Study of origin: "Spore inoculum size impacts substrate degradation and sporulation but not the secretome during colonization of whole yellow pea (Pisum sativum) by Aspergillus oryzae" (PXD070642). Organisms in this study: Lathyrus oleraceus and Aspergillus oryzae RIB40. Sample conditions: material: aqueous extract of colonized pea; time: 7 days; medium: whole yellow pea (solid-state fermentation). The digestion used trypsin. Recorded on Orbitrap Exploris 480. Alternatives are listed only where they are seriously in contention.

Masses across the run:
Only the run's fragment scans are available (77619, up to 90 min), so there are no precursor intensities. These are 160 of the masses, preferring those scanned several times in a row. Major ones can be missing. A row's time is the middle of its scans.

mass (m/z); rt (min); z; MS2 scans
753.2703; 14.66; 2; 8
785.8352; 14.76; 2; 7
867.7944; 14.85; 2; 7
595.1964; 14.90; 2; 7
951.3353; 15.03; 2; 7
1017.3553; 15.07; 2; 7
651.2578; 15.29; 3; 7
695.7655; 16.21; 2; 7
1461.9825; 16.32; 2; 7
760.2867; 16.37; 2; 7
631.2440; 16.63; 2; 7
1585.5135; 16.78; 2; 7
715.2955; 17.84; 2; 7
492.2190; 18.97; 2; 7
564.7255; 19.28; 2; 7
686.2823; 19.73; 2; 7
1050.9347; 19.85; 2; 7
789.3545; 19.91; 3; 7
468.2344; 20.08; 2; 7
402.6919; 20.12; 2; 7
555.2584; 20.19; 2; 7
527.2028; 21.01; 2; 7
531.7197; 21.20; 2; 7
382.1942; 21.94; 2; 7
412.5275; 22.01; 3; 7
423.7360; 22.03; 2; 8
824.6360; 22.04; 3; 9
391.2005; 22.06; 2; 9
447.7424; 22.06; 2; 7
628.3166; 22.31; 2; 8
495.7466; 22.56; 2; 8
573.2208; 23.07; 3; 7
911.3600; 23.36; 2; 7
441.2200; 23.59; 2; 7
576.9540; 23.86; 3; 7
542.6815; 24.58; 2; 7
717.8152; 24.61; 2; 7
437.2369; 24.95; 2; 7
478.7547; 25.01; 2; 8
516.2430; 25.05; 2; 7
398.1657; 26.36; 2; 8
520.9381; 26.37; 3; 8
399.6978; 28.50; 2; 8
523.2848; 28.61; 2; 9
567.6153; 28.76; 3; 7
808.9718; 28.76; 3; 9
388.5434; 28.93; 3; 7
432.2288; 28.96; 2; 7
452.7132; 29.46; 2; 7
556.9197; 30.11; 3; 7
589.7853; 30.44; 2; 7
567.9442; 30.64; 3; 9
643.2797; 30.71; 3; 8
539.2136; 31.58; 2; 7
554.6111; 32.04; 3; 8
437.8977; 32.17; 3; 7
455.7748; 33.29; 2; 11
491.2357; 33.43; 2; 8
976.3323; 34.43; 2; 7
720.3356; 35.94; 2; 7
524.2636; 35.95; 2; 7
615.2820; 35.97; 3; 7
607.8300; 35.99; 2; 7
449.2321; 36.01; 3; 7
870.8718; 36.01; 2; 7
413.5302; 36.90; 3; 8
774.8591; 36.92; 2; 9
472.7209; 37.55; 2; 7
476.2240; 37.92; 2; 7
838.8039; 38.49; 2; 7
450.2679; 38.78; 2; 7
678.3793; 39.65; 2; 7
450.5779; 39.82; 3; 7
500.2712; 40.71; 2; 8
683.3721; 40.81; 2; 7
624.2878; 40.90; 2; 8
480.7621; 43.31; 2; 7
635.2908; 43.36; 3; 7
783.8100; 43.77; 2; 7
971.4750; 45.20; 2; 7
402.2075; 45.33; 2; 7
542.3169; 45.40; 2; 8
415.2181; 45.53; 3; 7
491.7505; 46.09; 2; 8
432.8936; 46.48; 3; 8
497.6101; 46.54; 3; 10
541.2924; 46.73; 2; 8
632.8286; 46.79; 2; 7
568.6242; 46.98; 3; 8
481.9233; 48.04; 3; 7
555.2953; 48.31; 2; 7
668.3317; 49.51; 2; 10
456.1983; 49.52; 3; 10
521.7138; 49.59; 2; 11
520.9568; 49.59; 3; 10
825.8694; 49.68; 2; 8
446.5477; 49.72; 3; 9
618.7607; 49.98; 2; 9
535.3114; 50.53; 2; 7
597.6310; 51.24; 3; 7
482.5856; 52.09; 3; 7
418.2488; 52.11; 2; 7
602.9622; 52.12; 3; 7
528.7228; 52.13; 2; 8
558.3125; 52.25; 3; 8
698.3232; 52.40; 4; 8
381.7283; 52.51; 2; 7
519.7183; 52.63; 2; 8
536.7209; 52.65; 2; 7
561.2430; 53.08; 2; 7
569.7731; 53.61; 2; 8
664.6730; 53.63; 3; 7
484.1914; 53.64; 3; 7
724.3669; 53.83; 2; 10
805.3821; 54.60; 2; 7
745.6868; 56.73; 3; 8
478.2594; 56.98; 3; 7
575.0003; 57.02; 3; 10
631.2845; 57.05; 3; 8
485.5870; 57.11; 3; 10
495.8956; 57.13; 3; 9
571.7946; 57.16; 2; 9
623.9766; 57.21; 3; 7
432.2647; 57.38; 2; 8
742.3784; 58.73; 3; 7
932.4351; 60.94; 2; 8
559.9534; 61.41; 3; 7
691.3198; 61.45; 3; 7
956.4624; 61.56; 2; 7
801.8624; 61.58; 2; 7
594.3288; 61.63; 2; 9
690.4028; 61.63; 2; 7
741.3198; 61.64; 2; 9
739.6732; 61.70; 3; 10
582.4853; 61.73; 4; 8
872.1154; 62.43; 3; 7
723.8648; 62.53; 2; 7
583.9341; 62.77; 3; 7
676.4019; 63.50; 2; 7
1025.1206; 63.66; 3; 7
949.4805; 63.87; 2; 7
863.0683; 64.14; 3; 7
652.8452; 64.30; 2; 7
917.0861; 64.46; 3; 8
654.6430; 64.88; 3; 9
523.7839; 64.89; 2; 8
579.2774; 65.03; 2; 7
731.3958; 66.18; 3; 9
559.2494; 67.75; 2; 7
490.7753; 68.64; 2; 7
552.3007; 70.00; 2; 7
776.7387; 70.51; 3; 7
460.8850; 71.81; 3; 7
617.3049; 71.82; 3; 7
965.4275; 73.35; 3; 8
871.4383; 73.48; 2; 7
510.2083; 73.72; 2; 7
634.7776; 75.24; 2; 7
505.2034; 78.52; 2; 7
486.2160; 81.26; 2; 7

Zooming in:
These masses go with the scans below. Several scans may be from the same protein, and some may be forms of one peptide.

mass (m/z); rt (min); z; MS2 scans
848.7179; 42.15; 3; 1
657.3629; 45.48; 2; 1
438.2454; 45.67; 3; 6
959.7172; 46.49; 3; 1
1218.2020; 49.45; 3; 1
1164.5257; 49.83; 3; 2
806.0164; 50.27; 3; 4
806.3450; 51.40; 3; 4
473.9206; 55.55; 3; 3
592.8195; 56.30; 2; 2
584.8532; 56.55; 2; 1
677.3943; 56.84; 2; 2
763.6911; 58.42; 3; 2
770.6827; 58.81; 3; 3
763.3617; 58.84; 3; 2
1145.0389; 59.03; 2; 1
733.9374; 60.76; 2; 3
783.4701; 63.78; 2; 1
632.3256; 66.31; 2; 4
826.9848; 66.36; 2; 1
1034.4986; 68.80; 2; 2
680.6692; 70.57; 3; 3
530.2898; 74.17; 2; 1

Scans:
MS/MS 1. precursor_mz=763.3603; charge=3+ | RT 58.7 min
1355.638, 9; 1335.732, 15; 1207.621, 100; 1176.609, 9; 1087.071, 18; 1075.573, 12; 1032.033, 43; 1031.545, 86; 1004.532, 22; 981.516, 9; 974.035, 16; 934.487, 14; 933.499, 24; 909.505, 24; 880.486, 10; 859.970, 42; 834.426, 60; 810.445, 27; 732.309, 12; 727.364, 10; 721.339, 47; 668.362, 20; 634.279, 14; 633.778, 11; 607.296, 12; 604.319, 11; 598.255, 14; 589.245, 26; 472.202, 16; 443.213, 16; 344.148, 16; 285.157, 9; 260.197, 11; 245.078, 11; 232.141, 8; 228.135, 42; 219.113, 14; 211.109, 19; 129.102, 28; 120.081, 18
Peptide: FAANGNYGSETTAAVINNFNGR
Probability correct: 90%
From: DNA, SC005 (AO090005001484, Q2UPW2)
Assignments: 232.141 (y2), 607.296 (y5), 721.339 (y6), 834.426 (y7), 933.499 (y8), 1004.532 (y9), 1075.573 (y10), 1176.609 (y11), 219.113 (b2), 120.081 (Imm-F)

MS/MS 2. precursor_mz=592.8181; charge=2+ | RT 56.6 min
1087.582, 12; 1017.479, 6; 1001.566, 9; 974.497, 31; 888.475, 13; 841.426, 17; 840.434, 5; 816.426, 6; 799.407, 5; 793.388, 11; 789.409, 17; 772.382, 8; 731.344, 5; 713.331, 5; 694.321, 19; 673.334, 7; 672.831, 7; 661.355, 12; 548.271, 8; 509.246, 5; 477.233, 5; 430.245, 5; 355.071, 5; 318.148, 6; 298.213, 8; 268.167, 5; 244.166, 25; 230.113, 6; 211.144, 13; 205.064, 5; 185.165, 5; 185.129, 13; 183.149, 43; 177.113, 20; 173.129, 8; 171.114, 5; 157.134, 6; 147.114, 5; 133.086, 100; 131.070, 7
Peptide: PLGTGTDLWPK
Probability correct: 99%
From: DNA, SC005 (AO090005001484, Q2UPW2)
Assignments: 147.114 (y1), 244.166 (y2), 430.245 (y3), 816.426 (y7), 974.497 (y9), 1087.582 (y10), 211.144 (b2), 268.167 (b3), 799.407 (y7-NH3), 183.149 (a2)

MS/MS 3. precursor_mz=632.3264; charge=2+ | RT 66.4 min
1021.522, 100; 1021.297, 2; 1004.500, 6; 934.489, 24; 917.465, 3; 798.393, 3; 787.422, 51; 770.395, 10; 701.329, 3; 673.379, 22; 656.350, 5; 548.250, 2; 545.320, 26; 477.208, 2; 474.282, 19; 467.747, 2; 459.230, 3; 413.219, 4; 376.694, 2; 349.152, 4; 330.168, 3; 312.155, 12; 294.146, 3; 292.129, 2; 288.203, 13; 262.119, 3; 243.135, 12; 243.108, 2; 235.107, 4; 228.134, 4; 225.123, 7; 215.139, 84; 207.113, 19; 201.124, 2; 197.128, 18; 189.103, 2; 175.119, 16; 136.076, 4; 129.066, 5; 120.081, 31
Peptide: EISFNQAWLR
Probability correct: 99%
From: DNA, SC005 (AO090005001484, Q2UPW2)
Assignments: 175.119 (y1), 288.203 (y2), 474.282 (y3), 545.320 (y4), 673.379 (y5), 787.422 (y6), 934.489 (y7), 467.747 (y7++), 1021.522 (y8), 243.135 (b2), 330.168 (b3), 656.350 (y5-NH3), 770.395 (y6-NH3), 917.465 (y7-NH3), 1004.500 (y8-NH3), 225.123 (b2-H2O), 312.155 (b3-H2O), 701.329 (b6-H2O), 215.139 (a2), 201.124 (int IS), 207.113 (int SF-CO), 235.107 (int SF), 243.108 (int NQ), 262.119 (int FN), 349.152 (int SFN), 477.208 (int SFNQ), 120.081 (Imm-F)

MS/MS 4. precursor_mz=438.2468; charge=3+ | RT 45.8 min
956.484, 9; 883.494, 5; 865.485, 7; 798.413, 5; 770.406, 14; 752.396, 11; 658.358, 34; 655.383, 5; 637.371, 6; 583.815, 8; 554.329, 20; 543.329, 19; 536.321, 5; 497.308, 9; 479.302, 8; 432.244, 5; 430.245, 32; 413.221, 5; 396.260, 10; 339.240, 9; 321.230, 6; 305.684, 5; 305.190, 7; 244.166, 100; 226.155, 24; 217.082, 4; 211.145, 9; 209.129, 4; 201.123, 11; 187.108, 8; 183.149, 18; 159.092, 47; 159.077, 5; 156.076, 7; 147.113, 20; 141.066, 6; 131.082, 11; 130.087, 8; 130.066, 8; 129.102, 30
Compared with scan 2, this peptide measures about 128.10 Da heavier. The peaks in common include scan 2's y1, y2 and y3. Shifted by that mass: scan 2's b2 to 339.240 (b3 here), b3 to 396.260 (b4 here).
Peptide: KPLGTGTDLWPK
Probability correct: 99%
From: DNA, SC005 (AO090005001484, Q2UPW2)
Assignments: 147.113 (y1), 244.166 (y2), 430.245 (y3), 543.329 (y4), 658.358 (y5), 226.155 (b2), 339.240 (b3), 396.260 (b4), 497.308 (b5), 554.329 (b6), 655.383 (b7), 770.406 (b8), 883.494 (b9), 583.815 (b11++), 129.102 (y1-H2O), 130.087 (y1-NH3), 413.221 (y3-NH3), 798.413 (y7-H2O), 956.484 (y9-H2O), 209.129 (b2-NH3), 321.230 (b3-H2O), 479.302 (b5-H2O), 536.321 (b6-H2O), 637.371 (b7-H2O), 752.396 (b8-H2O), 865.485 (b9-H2O), 432.244 (parent-H2O+++), 131.082 (int GT-CO), 141.066 (int GT-H2O), 159.077 (int GT), 183.149 (int PL-CO), 211.145 (int PL), 217.082 (int TD), 159.092 (Imm-W)

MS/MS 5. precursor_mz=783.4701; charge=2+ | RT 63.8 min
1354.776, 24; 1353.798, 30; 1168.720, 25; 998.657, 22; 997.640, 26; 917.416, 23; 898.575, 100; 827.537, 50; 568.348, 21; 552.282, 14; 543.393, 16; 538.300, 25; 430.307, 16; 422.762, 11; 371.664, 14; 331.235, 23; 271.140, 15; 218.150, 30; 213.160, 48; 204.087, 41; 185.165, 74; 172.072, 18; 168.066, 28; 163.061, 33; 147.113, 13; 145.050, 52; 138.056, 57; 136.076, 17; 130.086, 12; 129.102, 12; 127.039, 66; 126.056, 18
Peptide: VIANGNVAGNILVIAK
Probability correct: 99%
From: DNA, SC005 (AO090005001484, Q2UPW2)
Assignments: 147.113 (y1), 218.150 (y2), 331.235 (y3), 430.307 (y4), 543.393 (y5), 827.537 (y8), 898.575 (y9), 997.640 (y10), 1168.720 (y12), 1353.798 (y14), 213.160 (b2), 129.102 (y1-H2O), 130.086 (y1-NH3), 552.282 (b6-NH3), 185.165 (a2), 172.072 (int NG), 271.140 (int GNV)

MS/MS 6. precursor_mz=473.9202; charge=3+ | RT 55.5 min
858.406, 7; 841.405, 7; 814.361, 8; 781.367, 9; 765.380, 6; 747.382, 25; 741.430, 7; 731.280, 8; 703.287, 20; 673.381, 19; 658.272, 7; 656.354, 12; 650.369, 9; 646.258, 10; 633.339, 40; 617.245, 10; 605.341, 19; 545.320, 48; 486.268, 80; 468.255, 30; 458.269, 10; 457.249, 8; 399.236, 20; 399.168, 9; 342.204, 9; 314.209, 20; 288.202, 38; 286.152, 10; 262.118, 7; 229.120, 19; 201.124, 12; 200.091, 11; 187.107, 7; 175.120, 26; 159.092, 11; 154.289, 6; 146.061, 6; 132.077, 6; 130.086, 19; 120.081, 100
Against scan 3, the neutral mass is about 156.10 Da heavier. The peaks in common include that scan's y1, y2, y4 and y5. Shifted by that mass: that scan's b2 to 399.236 (b3 here), b3 to 486.268 (b4 here).
Peptide: REISFNQAWLR
Probability correct: 99%
From: DNA, SC005 (AO090005001484, Q2UPW2)
Assignments: 175.120 (y1), 288.202 (y2), 545.320 (y4), 673.381 (y5), 286.152 (b2), 399.236 (b3), 486.268 (b4), 633.339 (b5), 747.382 (b6), 656.354 (y5-NH3), 858.406 (b7-NH3), 605.341 (a5), 201.124 (int IS), 262.118 (int FN), 120.081 (Imm-F), 159.092 (Imm-W)

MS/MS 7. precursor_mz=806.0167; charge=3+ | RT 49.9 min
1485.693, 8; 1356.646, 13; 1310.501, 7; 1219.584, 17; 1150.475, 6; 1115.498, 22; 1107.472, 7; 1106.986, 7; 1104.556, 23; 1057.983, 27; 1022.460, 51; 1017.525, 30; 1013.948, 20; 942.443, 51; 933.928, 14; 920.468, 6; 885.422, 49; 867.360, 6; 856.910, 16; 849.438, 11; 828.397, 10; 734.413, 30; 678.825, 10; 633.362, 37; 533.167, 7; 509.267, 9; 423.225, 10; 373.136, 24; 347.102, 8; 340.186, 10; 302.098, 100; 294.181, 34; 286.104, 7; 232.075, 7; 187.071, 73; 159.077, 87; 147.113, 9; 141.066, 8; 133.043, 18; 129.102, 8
Peptide: DADAC[Carbamidomethyl]NGGGIEHDSPADTPLEFK
Probability correct: 99%
From: DNA, SC005 (AO090005001484, Q2UPW2)
Assignments: 147.113 (y1), 294.181 (y2), 423.225 (y3), 633.362 (y5), 734.413 (y6), 849.438 (y7), 920.468 (y8), 1017.525 (y9), 509.267 (y9++), 1104.556 (y10), 1219.584 (y11), 1356.646 (y12), 678.825 (y12++), 1485.693 (y13), 828.397 (y15++), 856.910 (y16++), 885.422 (y17++), 942.443 (y18++), 1022.460 (y19++), 1057.983 (y20++), 1115.498 (y21++), 187.071 (b2), 302.098 (b3), 373.136 (b4), 533.167 (b5), 129.102 (y1-H2O), 933.928 (y18-NH3++), 1013.948 (y19-NH3++), 1106.986 (y21-NH3++), 159.077 (a2), 232.075 (int AC[Carbamidomethyl]), 340.186 (int PLE), 347.102 (int DAC[Carbamidomethyl]), 133.043 (Imm-C(cam))

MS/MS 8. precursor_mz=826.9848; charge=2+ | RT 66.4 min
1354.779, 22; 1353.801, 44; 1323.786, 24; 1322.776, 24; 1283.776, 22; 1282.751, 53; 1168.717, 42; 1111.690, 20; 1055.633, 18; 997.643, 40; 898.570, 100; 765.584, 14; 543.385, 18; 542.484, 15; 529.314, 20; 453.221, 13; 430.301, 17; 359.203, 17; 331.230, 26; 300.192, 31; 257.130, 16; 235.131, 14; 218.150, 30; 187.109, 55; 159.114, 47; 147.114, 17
Against scan 5, the neutral mass is about 87.03 Da heavier. Shared peaks include that scan's y2, y3, y4, y5, y9, y10, y12 and y14. Moved by the same mass: scan 5's b2 to 300.192 (b3 here).
Peptide: SVIANGNVAGNILVIAK
Probability correct: 99%
From: DNA, SC005 (AO090005001484, Q2UPW2)
Assignments: 147.114 (y1), 218.150 (y2), 331.230 (y3), 430.301 (y4), 543.385 (y5), 898.570 (y9), 997.643 (y10), 1111.690 (y11), 1168.717 (y12), 1282.751 (y13), 1353.801 (y14), 187.109 (b2), 300.192 (b3), 159.114 (a2)

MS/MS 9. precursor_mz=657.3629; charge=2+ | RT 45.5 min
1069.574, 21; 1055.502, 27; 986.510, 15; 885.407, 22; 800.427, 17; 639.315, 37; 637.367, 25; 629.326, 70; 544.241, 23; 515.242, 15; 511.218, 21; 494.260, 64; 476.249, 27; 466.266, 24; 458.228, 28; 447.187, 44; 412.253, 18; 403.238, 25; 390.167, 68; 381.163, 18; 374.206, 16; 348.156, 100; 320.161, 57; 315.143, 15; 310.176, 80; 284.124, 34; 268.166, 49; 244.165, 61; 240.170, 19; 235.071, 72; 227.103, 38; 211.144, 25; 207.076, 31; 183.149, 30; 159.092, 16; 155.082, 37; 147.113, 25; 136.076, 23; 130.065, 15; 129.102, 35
Peptide: no reliable match

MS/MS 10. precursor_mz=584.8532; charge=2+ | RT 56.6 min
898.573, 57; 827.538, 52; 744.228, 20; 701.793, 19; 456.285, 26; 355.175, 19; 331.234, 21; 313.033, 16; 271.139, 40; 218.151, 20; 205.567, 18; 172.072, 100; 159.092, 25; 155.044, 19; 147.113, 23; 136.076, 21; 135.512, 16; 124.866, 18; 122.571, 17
Relative to scan 5, the neutral mass is about 397.23 Da lighter. The peaks in common include scan 5's y1, y2, y3, y8 and y9.
Peptide: GNVAGNILVIAK
Probability correct: 99%
From: DNA, SC005 (AO090005001484, Q2UPW2)
Assignments: 147.113 (y1), 218.151 (y2), 331.234 (y3), 827.538 (y8), 898.573 (y9), 172.072 (b2), 271.139 (b3), 155.044 (b2-NH3)

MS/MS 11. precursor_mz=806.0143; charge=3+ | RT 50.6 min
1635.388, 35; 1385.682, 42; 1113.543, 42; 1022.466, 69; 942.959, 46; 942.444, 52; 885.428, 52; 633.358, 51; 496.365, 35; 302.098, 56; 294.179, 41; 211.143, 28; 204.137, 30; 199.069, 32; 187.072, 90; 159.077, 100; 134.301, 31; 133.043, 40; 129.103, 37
Same precursor as scan 7. The peaks in common include that scan's b2, b3, y2, y5, y17++, y18++ and y19++.
Peptide: DADAC[Carbamidomethyl]NGGGIEHDSPADTPLEFK
Probability correct: 90%
From: DNA, SC005 (AO090005001484, Q2UPW2)
Assignments: 294.179 (y2), 633.358 (y5), 885.428 (y17++), 942.444 (y18++), 1022.466 (y19++), 187.072 (b2), 302.098 (b3), 129.103 (y1-H2O), 159.077 (a2), 211.143 (int PL), 133.043 (Imm-C(cam))

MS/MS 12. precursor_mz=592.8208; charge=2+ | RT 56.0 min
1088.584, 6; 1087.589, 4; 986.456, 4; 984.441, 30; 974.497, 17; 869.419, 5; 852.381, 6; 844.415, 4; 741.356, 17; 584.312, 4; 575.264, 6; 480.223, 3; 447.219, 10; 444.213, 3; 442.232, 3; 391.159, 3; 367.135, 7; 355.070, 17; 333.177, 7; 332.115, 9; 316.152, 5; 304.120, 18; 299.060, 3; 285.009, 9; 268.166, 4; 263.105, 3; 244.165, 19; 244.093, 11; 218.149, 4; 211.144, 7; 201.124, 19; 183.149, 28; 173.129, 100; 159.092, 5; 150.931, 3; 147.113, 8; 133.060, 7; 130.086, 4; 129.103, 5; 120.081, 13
Same precursor as scan 2. Shared peaks include that scan's b2, b3, y1, y2, y9 and y10.
Peptide: PLGTGTDLWPK
Probability correct: 99%
From: DNA, SC005 (AO090005001484, Q2UPW2)
Assignments: 147.113 (y1), 244.165 (y2), 974.497 (y9), 1087.589 (y10), 211.144 (b2), 268.166 (b3), 129.103 (y1-H2O), 130.086 (y1-NH3), 183.149 (a2), 584.312 (parent-NH3++), 159.092 (Imm-W), 1088.584 (y10 13C)

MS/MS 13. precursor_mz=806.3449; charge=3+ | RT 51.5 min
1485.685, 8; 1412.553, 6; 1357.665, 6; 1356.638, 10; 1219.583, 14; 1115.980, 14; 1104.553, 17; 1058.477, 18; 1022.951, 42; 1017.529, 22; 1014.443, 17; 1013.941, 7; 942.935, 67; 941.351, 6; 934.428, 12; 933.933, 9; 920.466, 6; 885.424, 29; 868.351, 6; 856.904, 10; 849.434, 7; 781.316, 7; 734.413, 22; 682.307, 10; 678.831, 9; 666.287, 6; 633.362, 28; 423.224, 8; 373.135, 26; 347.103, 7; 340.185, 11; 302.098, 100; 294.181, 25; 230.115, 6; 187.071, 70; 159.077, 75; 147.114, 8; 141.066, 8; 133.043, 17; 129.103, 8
Compared with scan 7, the neutral mass is about 0.98 Da heavier. Shared peaks include scan 7's y9, y10, y11, y12, y12++, y13, y16++ and y17++. Shifted by that mass, divided by the ion's charge: that scan's y18++ to 942.935, y19++ to 1022.951, y20++ to 1058.477, y21++ to 1115.980.
Peptide: DADAC[Carbamidomethyl]N[Deamidated]GGGIEHDSPADTPLEFK
Probability correct: 99%
From: DNA, SC005 (AO090005001484, Q2UPW2)
Assignments: 147.114 (y1), 294.181 (y2), 423.224 (y3), 633.362 (y5), 734.413 (y6), 849.434 (y7), 920.466 (y8), 1017.529 (y9), 1104.553 (y10), 1219.583 (y11), 1356.638 (y12), 678.831 (y12++), 1485.685 (y13), 856.904 (y16++), 885.424 (y17++), 942.935 (y18++), 1022.951 (y19++), 1058.477 (y20++), 1115.980 (y21++), 187.071 (b2), 302.098 (b3), 373.135 (b4), 941.351 (b19++), 129.103 (y1-H2O), 933.933 (y18-H2O++), 934.428 (y18-NH3++), 1013.941 (y19-H2O++), 1014.443 (y19-NH3++), 159.077 (a2), 340.185 (int PLE), 347.103 (int DAC[Carbamidomethyl]), 133.043 (Imm-C(cam))

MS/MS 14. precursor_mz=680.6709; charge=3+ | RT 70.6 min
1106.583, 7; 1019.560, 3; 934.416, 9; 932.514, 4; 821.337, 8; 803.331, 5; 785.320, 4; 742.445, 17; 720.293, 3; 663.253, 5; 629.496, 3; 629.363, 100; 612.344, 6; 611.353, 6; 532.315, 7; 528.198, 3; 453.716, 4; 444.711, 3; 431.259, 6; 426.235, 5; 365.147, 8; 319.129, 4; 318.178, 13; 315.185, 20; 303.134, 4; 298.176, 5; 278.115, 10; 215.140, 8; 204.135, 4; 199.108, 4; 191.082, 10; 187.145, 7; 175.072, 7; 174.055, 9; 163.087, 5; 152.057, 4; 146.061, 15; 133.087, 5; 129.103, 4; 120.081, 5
Peptide: ITTADM[Oxidation]DGISSW[Trp->Kynurenin]LPTINGK
Probability correct: 90%
From: DNA, SC005 (AO090005001484, Q2UPW2)
Assignments: 204.135 (y2), 318.178 (y3), 431.259 (y4), 532.315 (y5), 629.363 (y6), 315.185 (y6++), 742.445 (y7), 932.514 (y8), 1019.560 (y9), 1106.583 (y10), 215.140 (b2), 821.337 (b8), 934.416 (b9), 129.103 (y1-H2O), 611.353 (y6-H2O), 612.344 (y6-NH3), 298.176 (b3-H2O), 803.331 (b8-H2O), 187.145 (a2), 175.072 (int SS), 199.108 (int PT), 278.115 (int SW[Trp->Kynurenin]), 365.147 (int SSW[Trp->Kynurenin]), 426.235 (int PTIN)

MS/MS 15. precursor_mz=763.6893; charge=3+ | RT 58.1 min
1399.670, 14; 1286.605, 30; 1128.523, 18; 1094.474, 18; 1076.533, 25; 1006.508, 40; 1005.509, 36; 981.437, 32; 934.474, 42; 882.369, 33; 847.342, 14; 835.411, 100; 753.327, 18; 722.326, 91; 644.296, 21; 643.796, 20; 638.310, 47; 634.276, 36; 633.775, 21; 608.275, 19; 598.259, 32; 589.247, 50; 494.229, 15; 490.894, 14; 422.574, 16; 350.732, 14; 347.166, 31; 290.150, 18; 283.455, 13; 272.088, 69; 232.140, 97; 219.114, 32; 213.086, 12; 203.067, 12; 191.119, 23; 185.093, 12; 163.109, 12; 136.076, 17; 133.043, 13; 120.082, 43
Relative to scan 1, the neutral mass is about 0.99 Da heavier. Shared peaks include that scan's b2 and y2. Moved by the same mass: scan 1's y5 to 608.275, y6 to 722.326, y7 to 835.411, y8 to 934.474, y9 to 1005.509.
Peptide: FAANGNYGSETTAAVINNFN[Deamidated]GR
Probability correct: 99%
From: DNA, SC005 (AO090005001484, Q2UPW2)
Assignments: 232.140 (y2), 347.166 (y3), 494.229 (y4), 608.275 (y5), 722.326 (y6), 835.411 (y7), 934.474 (y8), 1005.509 (y9), 1076.533 (y10), 219.114 (b2), 290.150 (b3), 882.369 (b9), 1094.474 (b11-H2O), 191.119 (a2), 120.082 (Imm-F), 136.076 (Imm-Y), 1006.508 (y9 13C)

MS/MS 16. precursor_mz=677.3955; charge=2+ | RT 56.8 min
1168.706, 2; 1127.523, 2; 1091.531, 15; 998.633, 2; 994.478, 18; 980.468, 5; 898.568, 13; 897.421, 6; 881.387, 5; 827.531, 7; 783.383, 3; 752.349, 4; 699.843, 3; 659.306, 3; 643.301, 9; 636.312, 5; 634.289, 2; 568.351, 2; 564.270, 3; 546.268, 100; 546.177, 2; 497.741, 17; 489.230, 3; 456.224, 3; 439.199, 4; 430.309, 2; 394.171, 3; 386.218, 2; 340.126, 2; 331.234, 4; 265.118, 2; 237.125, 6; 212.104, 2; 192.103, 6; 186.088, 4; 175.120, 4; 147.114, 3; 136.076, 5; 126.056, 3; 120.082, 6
Compared with scan 10, this peptide measures about 185.08 Da heavier. Recurring here: that scan's y1, y3, y8 and y9. Shifted by that mass: scan 10's b3 to 456.224 (b5 here).
Peptide: ANGNVAGNILVIAK
Probability correct: 90%
From: DNA, SC005 (AO090005001484, Q2UPW2)
Assignments: 147.114 (y1), 331.234 (y3), 430.309 (y4), 827.531 (y8), 898.568 (y9), 1168.706 (y12), 186.088 (b2), 456.224 (b5), 340.126 (b4-NH3), 439.199 (b5-NH3)

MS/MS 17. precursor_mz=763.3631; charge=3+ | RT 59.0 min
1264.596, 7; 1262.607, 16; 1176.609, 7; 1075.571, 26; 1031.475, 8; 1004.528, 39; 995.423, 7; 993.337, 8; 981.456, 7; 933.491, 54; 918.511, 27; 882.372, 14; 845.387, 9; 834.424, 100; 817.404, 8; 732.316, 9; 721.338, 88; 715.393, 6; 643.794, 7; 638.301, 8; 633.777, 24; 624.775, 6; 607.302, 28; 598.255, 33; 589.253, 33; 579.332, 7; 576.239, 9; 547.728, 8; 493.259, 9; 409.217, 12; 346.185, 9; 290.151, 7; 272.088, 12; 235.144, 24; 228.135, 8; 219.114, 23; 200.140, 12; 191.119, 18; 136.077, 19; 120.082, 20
Same precursor as scan 1 and at about the same time. Recurring here: that scan's b2, y5, y6, y7, y8, y9, y10 and y11.
Peptide: FAANGNYGSETTAAVINNFNGR
Probability correct: 99%
From: DNA, SC005 (AO090005001484, Q2UPW2)
Assignments: 346.185 (y3), 493.259 (y4), 607.302 (y5), 721.338 (y6), 834.424 (y7), 933.491 (y8), 1004.528 (y9), 1075.571 (y10), 1176.609 (y11), 219.114 (b2), 290.151 (b3), 882.372 (b9), 817.404 (y7-NH3), 191.119 (a2), 200.140 (int IN-CO), 228.135 (int IN), 120.082 (Imm-F), 136.077 (Imm-Y)

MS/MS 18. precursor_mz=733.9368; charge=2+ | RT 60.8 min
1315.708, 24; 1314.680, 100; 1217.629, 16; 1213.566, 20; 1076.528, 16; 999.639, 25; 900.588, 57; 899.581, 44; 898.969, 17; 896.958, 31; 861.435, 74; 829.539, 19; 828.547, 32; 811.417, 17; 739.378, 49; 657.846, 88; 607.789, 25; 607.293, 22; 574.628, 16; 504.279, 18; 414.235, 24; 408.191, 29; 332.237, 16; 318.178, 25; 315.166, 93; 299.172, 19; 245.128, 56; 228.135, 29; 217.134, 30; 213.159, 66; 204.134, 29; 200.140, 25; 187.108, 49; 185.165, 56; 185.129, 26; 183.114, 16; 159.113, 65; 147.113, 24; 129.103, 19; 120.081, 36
Peptide: IANGNVAGNILVIAK
Probability correct: 45%
From: DNA, SC005 (AO090005001484, Q2UPW2), if the peptide is right
Assignments: 147.113 (y1), 185.129 (b2), 299.172 (b3), 811.417 (b9), 129.103 (y1-H2O), 200.140 (y2-H2O)

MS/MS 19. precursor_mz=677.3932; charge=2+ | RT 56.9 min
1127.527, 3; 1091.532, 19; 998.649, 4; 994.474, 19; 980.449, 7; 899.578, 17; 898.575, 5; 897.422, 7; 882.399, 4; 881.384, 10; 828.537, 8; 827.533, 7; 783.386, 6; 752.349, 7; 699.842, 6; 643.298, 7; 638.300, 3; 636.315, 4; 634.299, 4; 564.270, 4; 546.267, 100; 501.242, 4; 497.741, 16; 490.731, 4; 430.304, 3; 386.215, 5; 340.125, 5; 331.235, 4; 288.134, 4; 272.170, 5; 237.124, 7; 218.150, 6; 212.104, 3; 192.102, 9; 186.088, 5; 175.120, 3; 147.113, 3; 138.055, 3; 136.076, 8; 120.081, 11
Same precursor as scan 16 and at about the same time. The peaks in common include scan 16's b2, y1, y3, y4, y8 and y9.
Peptide: ANGNVAGNILVIAK
Probability correct: 90%
From: DNA, SC005 (AO090005001484, Q2UPW2)
Assignments: 147.113 (y1), 218.150 (y2), 331.235 (y3), 430.304 (y4), 827.533 (y8), 898.575 (y9), 186.088 (b2), 340.125 (b4-NH3)

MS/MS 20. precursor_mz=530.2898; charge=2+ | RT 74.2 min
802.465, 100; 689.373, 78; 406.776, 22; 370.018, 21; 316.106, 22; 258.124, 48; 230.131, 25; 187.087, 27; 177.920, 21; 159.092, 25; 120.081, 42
Peptide: AWINWLTR
Probability correct: 70%
From: DNA, SC005 (AO090005001484, Q2UPW2), if the peptide is right
Assignments: 689.373 (y5), 802.465 (y6), 258.124 (b2), 230.131 (a2), 159.092 (Imm-W)

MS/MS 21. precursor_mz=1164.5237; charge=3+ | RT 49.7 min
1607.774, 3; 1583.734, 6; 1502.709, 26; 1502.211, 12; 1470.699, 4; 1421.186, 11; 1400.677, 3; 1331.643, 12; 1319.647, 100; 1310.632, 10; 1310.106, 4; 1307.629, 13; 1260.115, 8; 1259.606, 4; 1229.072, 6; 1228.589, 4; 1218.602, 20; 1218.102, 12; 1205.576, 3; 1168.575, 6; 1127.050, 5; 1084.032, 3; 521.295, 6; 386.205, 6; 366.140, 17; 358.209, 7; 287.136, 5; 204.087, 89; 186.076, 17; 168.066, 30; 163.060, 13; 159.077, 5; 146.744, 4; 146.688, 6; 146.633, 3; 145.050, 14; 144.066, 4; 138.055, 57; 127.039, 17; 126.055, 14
Peptide: TGAGVSTTGLWHYPASVN[Glycan:HexNAc2Hex4]DTATTK selected as M+2
Probability correct: 90%
From: DNA, SC005 (AO090005001484, Q2UPW2)
Assignments: 521.295 (y5), 159.077 (b2), 287.136 (b4), 386.205 (b5), 1168.575 (b12), 1331.643 (b13), 358.209 (a5), 138.055 (ox HexNAc fragment), 144.066 (ox HexNAc fragment), 168.066 (ox HexNAc-2H2O), 186.076 (ox HexNAc-H2O), 204.087 (ox HexNAc), 366.140 (ox HexHexNAc), 1218.102 (Y0++), 1319.647 (Y1++), 1421.186 (Y2++), 1502.211 (Y3++), 1218.602 (Y0++ 13C), 1502.709 (Y3++ 13C)

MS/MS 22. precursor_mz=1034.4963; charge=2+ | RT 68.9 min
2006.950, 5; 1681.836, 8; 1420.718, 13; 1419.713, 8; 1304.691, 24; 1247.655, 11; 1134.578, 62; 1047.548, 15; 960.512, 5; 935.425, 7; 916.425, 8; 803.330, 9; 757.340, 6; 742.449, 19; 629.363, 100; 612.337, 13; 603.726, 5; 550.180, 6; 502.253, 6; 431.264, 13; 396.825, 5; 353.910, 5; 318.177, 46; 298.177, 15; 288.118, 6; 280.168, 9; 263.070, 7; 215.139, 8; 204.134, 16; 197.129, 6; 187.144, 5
Compared with scan 14, this peptide measures about 27.99 Da heavier. The peaks in common include that scan's b2, y2, y3, y4, y6 and y7. Moved by the same mass: that scan's y8 to 960.512, y9 to 1047.548, y10 to 1134.578.
Peptide: ITTADM[Oxidation]DGISSW[Dioxidation]LPTINGK
Probability correct: 90%
From: DNA, SC005 (AO090005001484, Q2UPW2)
Assignments: 204.134 (y2), 318.177 (y3), 431.264 (y4), 629.363 (y6), 742.449 (y7), 960.512 (y8), 1047.548 (y9), 1134.578 (y10), 1247.655 (y11), 1304.691 (y12), 1419.713 (y13), 215.139 (b2), 502.253 (b5), 612.337 (y6-NH3), 197.129 (b2-H2O), 298.177 (b3-H2O), 757.340 (b8-CH4SO), 803.330 (b8-H2O), 187.144 (a2), 263.070 (int DM[Oxidation]), 288.118 (int TAD), 1420.718 (y13 13C)

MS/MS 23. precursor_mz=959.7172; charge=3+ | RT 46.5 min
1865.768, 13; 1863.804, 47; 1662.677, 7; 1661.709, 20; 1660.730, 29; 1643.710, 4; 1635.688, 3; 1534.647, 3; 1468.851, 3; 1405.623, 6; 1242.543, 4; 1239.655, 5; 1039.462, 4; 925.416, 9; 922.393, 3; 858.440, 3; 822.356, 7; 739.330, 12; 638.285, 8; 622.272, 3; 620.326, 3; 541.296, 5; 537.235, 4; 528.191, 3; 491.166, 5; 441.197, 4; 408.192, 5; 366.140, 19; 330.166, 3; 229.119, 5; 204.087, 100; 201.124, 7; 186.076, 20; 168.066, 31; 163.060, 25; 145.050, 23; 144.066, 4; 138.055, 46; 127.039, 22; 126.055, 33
Peptide: DLTEYN[Glycan:HexNAc2Hex5]WTTEC[Carbamidomethyl]TK
Probability correct: 90%
From: DNA, SC005 (AO090005001484, Q2UPW2)
Assignments: 408.192 (y3), 537.235 (y4), 638.285 (y5), 739.330 (y6), 925.416 (y7), 1039.462 (y8), 229.119 (b2), 330.166 (b3), 622.272 (b5), 922.393 (b7), 441.197 (b4-H2O), 201.124 (a2), 138.055 (ox HexNAc fragment), 144.066 (ox HexNAc fragment), 168.066 (ox HexNAc-2H2O), 186.076 (ox HexNAc-H2O), 204.087 (ox HexNAc), 366.140 (ox HexHexNAc), 528.191 (ox Hex2HexNAc), 1660.730 (Y0), 1863.804 (Y1)

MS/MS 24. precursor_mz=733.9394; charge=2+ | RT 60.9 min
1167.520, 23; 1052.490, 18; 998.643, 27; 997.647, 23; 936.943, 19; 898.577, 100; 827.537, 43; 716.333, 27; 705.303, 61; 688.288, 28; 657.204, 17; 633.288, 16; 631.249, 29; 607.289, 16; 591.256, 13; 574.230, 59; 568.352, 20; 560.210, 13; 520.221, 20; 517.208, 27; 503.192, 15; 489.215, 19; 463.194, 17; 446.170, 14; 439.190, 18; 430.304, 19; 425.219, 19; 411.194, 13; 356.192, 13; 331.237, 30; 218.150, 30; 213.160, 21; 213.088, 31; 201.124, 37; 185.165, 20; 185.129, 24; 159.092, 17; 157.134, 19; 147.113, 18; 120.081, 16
Relative to scan 5, the neutral mass is about 99.06 Da lighter. The peaks in common include scan 5's y1, y2, y3, y4, y8, y9 and y10.
Peptide: IANGNVAGNILVIAK
Probability correct: 99%
From: DNA, SC005 (AO090005001484, Q2UPW2)
Assignments: 147.113 (y1), 218.150 (y2), 331.237 (y3), 430.304 (y4), 827.537 (y8), 898.577 (y9), 997.647 (y10), 185.129 (b2), 356.192 (b4), 201.124 (y2-NH3), 157.134 (a2), 998.643 (y10 13C)

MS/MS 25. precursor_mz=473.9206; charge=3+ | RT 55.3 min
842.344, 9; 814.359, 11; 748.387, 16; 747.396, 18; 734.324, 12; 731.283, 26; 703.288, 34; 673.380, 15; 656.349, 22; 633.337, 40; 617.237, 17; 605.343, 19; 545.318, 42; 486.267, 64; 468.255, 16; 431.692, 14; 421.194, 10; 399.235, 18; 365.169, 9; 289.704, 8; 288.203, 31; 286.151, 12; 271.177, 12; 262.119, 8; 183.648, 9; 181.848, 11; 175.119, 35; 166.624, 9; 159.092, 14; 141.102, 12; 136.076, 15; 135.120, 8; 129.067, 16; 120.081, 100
Same precursor as scan 6 and at about the same time. Shared peaks include scan 6's b2, b3, b4, b5, y1, y2, y4 and y5.
Peptide: REISFNQAWLR
Probability correct: 99%
From: DNA, SC005 (AO090005001484, Q2UPW2)
Assignments: 175.119 (y1), 288.203 (y2), 545.318 (y4), 673.380 (y5), 286.151 (b2), 399.235 (b3), 486.267 (b4), 633.337 (b5), 271.177 (y2-NH3), 656.349 (y5-NH3), 605.343 (a5), 262.119 (int FN), 120.081 (Imm-F), 159.092 (Imm-W)

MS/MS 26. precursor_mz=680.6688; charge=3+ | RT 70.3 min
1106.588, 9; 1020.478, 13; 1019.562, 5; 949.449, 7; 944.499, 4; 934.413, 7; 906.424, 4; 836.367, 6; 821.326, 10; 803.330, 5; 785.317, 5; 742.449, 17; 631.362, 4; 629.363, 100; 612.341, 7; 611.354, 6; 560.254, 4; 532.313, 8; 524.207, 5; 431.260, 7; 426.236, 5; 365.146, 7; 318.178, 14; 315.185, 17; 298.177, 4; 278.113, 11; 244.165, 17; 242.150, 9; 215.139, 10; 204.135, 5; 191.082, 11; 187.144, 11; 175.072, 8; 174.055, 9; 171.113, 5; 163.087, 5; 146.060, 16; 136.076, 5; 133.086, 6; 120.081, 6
The same precursor as scan 14 and at about the same time. The peaks in common include that scan's y3, y4, y5, y6, y6++, y7, y9 and y10.
Peptide: ITTADM[Oxidation]DGISSW[Trp->Kynurenin]LPTINGK
Probability correct: 85%
From: DNA, SC005 (AO090005001484, Q2UPW2)
Assignments: 204.135 (y2), 318.178 (y3), 431.260 (y4), 532.313 (y5), 629.363 (y6), 315.185 (y6++), 742.449 (y7), 1019.562 (y9), 1106.588 (y10), 215.139 (b2), 821.326 (b8), 934.413 (b9), 611.354 (y6-H2O), 612.341 (y6-NH3), 298.177 (b3-H2O), 803.330 (b8-H2O), 187.144 (a2), 906.424 (a9), 171.113 (int GI), 175.072 (int SS), 278.113 (int SW[Trp->Kynurenin]), 365.146 (int SSW[Trp->Kynurenin]), 426.236 (int PTIN)

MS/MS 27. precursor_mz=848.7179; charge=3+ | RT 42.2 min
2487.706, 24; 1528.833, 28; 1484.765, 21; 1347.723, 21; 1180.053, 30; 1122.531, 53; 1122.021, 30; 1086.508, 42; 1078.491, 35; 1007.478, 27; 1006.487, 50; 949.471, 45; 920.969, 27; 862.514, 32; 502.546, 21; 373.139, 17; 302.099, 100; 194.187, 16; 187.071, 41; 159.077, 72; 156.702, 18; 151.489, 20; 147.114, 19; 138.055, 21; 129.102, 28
Against scan 7, the neutral mass is about 128.10 Da heavier. Recurring here: scan 7's b2, b3, b4 and y1. Moved by the same mass, divided by the ion's charge: that scan's y6 to 862.514 (y7 here), y12 to 1484.765 (y13 here), y16++ to 920.969 (y17++ here), y17++ to 949.471 (y18++ here), y18++ to 1006.487 (y19++ here).
Peptide: DADAC[Carbamidomethyl]NGGGIEHDSPADTPLEFKK
Probability correct: 90%
From: DNA, SC005 (AO090005001484, Q2UPW2)
Assignments: 147.114 (y1), 862.514 (y7), 1484.765 (y13), 920.969 (y17++), 949.471 (y18++), 1006.487 (y19++), 1086.508 (y20++), 1122.021 (y21++), 187.071 (b2), 302.099 (b3), 373.139 (b4), 129.102 (y1-H2O), 159.077 (a2), 1122.531 (y21++ 13C)

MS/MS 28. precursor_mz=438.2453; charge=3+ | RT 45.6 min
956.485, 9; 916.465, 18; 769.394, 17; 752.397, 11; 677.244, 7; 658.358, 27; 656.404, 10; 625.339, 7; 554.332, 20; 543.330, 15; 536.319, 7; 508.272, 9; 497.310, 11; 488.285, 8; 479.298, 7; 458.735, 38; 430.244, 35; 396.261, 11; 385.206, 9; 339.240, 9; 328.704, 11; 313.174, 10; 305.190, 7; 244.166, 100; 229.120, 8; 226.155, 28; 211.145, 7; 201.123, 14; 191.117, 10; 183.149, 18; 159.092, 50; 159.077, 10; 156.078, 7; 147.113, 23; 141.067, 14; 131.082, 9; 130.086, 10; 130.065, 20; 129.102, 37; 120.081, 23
Same precursor as scan 4 and at about the same time. The peaks in common include scan 4's b4, b5, b6, y1, y2, y3, y4 and y5.
Peptide: KPLGTGTDLWPK
Probability correct: 99%
From: DNA, SC005 (AO090005001484, Q2UPW2)
Assignments: 147.113 (y1), 244.166 (y2), 430.244 (y3), 543.330 (y4), 658.358 (y5), 226.155 (b2), 339.240 (b3), 396.261 (b4), 497.310 (b5), 554.332 (b6), 129.102 (y1-H2O), 130.086 (y1-NH3), 956.485 (y9-H2O), 479.298 (b5-H2O), 536.319 (b6-H2O), 752.397 (b8-H2O), 131.082 (int GT-CO), 141.067 (int GT-H2O), 159.077 (int GT), 183.149 (int PL-CO), 201.123 (int DL-CO), 211.145 (int PL), 229.120 (int DL), 159.092 (Imm-W)
Likely interfering peptide: ADLVFGSHAELR (3+, m/z 438.90): 488.285 (y4), 625.339 (y5), 769.394 (y7), 916.465 (y8)

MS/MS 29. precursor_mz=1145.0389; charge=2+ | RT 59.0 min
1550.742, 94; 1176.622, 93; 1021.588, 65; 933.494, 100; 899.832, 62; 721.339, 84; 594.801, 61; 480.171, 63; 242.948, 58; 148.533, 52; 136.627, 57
Peptide: FAANGNYGSETTAAVINNFNGR selected as M+1
Probability correct: 55%
From: DNA, SC005 (AO090005001484, Q2UPW2), if the peptide is right
Assignments: 721.339 (y6), 933.494 (y8), 1176.622 (y11), 1550.742 (y15)

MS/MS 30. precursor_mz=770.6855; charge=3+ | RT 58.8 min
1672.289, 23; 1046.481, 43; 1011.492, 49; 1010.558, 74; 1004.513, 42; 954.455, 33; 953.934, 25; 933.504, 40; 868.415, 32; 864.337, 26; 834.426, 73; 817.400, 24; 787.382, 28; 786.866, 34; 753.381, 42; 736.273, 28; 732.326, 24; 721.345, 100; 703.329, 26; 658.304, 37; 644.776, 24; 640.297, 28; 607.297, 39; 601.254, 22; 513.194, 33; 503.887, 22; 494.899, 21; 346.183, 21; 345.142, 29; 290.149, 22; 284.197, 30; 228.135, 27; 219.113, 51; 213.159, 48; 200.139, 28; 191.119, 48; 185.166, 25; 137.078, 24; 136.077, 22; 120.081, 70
Relative to scan 17, the neutral mass is about 21.97 Da heavier. The peaks in common include that scan's b2, b3, y3, y5, y6, y7, y8 and y9.
Peptide: FAANGNYGSETTAAVINNFNGR plus a sodium ion in place of a proton (+21.982 Da), site not determined
Probability correct: 90%
From: DNA, SC005 (AO090005001484, Q2UPW2)
Assignments: 346.183 (y3), 607.297 (y5), 721.345 (y6), 834.426 (y7), 933.504 (y8), 1004.513 (y9), 786.866 (y15++), 868.415 (y16++), 953.934 (y18++), 1046.481 (y20++), 219.113 (b2), 290.149 (b3), 817.400 (y7-NH3), 191.119 (a2), 185.166 (int VI-CO), 200.139 (int IN-CO), 213.159 (int VI), 228.135 (int IN), 284.197 (int AVI), 120.081 (Imm-F), 136.077 (Imm-Y)

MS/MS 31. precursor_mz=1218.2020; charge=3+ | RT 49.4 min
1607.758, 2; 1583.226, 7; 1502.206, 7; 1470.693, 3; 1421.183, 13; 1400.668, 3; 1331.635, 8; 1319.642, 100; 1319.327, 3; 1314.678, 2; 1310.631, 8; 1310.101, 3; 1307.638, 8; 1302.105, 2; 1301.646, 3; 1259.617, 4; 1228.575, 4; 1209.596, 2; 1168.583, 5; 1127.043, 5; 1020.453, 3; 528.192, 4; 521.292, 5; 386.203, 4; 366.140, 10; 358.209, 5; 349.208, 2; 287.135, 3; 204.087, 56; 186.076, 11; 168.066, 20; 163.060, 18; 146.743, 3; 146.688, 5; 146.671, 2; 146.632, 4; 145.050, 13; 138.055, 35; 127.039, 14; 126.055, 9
Peptide: TGAGVSTTGLWHYPASVN[Glycan:HexNAc2Hex5]DTATTK selected as M+1
Probability correct: 90%
From: DNA, SC005 (AO090005001484, Q2UPW2)
Assignments: 349.208 (y3), 521.292 (y5), 287.135 (b4), 386.203 (b5), 1168.583 (b12), 1331.635 (b13), 358.209 (a5), 138.055 (ox HexNAc fragment), 168.066 (ox HexNAc-2H2O), 186.076 (ox HexNAc-H2O), 204.087 (ox HexNAc), 366.140 (ox HexHexNAc), 528.192 (ox Hex2HexNAc), 1319.642 (Y1++), 1421.183 (Y2++), 1502.206 (Y3++), 1583.226 (Y4++)

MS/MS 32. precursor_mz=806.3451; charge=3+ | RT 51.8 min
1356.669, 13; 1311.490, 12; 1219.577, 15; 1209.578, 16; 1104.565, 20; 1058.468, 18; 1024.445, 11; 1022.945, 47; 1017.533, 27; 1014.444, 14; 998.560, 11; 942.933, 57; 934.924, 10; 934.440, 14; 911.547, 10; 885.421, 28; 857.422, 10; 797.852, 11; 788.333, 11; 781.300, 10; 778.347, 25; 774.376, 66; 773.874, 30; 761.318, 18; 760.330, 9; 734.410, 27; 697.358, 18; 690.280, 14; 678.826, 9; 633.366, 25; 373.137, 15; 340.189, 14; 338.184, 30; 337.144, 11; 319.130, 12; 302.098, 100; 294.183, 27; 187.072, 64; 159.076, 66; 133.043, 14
Same precursor as scan 13 and at about the same time. Shared peaks include scan 13's y9, y10, y11, y12++, y17++, y18++, y19++ and y20++.
Peptide: DADAC[Carbamidomethyl]N[Deamidated]GGGIEHDSPADTPLEFK
Probability correct: 98%
From: DNA, SC005 (AO090005001484, Q2UPW2)
Assignments: 294.183 (y2), 633.366 (y5), 734.410 (y6), 1017.533 (y9), 1104.565 (y10), 1219.577 (y11), 1356.669 (y12), 678.826 (y12++), 885.421 (y17++), 942.933 (y18++), 1022.945 (y19++), 1058.468 (y20++), 187.072 (b2), 302.098 (b3), 373.137 (b4), 1014.444 (y19-NH3++), 159.076 (a2), 340.189 (int PLE), 133.043 (Imm-C(cam))

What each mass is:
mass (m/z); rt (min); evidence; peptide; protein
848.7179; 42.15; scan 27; DADAC[Carbamidomethyl]NGGGIEHDSPADTPLEFKK; DNA, SC005 (Q2UPW2)
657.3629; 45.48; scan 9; unknown; -
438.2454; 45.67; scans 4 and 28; KPLGTGTDLWPK; DNA, SC005 (Q2UPW2)
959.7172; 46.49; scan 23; DLTEYN[Glycan:HexNAc2Hex5]WTTEC[Carbamidomethyl]TK; DNA, SC005 (Q2UPW2)
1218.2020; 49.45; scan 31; TGAGVSTTGLWHYPASVN[Glycan:HexNAc2Hex5]DTATTK selected as M+1; DNA, SC005 (Q2UPW2)
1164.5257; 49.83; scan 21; TGAGVSTTGLWHYPASVN[Glycan:HexNAc2Hex4]DTATTK selected as M+2; DNA, SC005 (Q2UPW2)
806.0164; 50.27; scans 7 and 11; DADAC[Carbamidomethyl]NGGGIEHDSPADTPLEFK; DNA, SC005 (Q2UPW2)
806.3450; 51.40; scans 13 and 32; DADAC[Carbamidomethyl]N[Deamidated]GGGIEHDSPADTPLEFK; DNA, SC005 (Q2UPW2)
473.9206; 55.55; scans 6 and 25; REISFNQAWLR; DNA, SC005 (Q2UPW2)
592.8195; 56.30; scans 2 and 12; PLGTGTDLWPK; DNA, SC005 (Q2UPW2)
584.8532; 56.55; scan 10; GNVAGNILVIAK; DNA, SC005 (Q2UPW2)
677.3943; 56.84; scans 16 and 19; ANGNVAGNILVIAK; DNA, SC005 (Q2UPW2)
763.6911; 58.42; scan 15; FAANGNYGSETTAAVINNFN[Deamidated]GR; DNA, SC005 (Q2UPW2)
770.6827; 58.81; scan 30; FAANGNYGSETTAAVINNFNGR and a sodium ion in place of a proton (+21.982 Da), position not fixed by the fragments; DNA, SC005 (Q2UPW2)
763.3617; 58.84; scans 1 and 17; FAANGNYGSETTAAVINNFNGR; DNA, SC005 (Q2UPW2)
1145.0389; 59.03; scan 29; FAANGNYGSETTAAVINNFNGR selected as M+1 (uncertain); DNA, SC005 (Q2UPW2), if the peptide is right
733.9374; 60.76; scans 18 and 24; IANGNVAGNILVIAK; DNA, SC005 (Q2UPW2)
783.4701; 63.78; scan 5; VIANGNVAGNILVIAK; DNA, SC005 (Q2UPW2)
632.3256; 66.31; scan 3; EISFNQAWLR; DNA, SC005 (Q2UPW2)
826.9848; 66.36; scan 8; SVIANGNVAGNILVIAK; DNA, SC005 (Q2UPW2)
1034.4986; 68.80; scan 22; ITTADM[Oxidation]DGISSW[Dioxidation]LPTINGK; DNA, SC005 (Q2UPW2)
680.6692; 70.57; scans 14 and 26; ITTADM[Oxidation]DGISSW[Trp->Kynurenin]LPTINGK; DNA, SC005 (Q2UPW2)
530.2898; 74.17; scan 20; AWINWLTR (uncertain); DNA, SC005 (Q2UPW2), if the peptide is right

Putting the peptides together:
- Scans 1, 2, 3, 4, 5, 6, 7, 8, 10, 11, 12, 13, 14, 15, 16, 17, 19, 21, 22, 23, 24, 25, 26, 27, 28, 30, 31 and 32: 15 peptides of DNA, SC005 (AO090005001484, Q2UPW2). These scans cover residues 20-36, 163-186, 191-212, 276-294, 320-367 and 406-416 of its 685 residues. Scans 18, 20 and 29 may belong here too.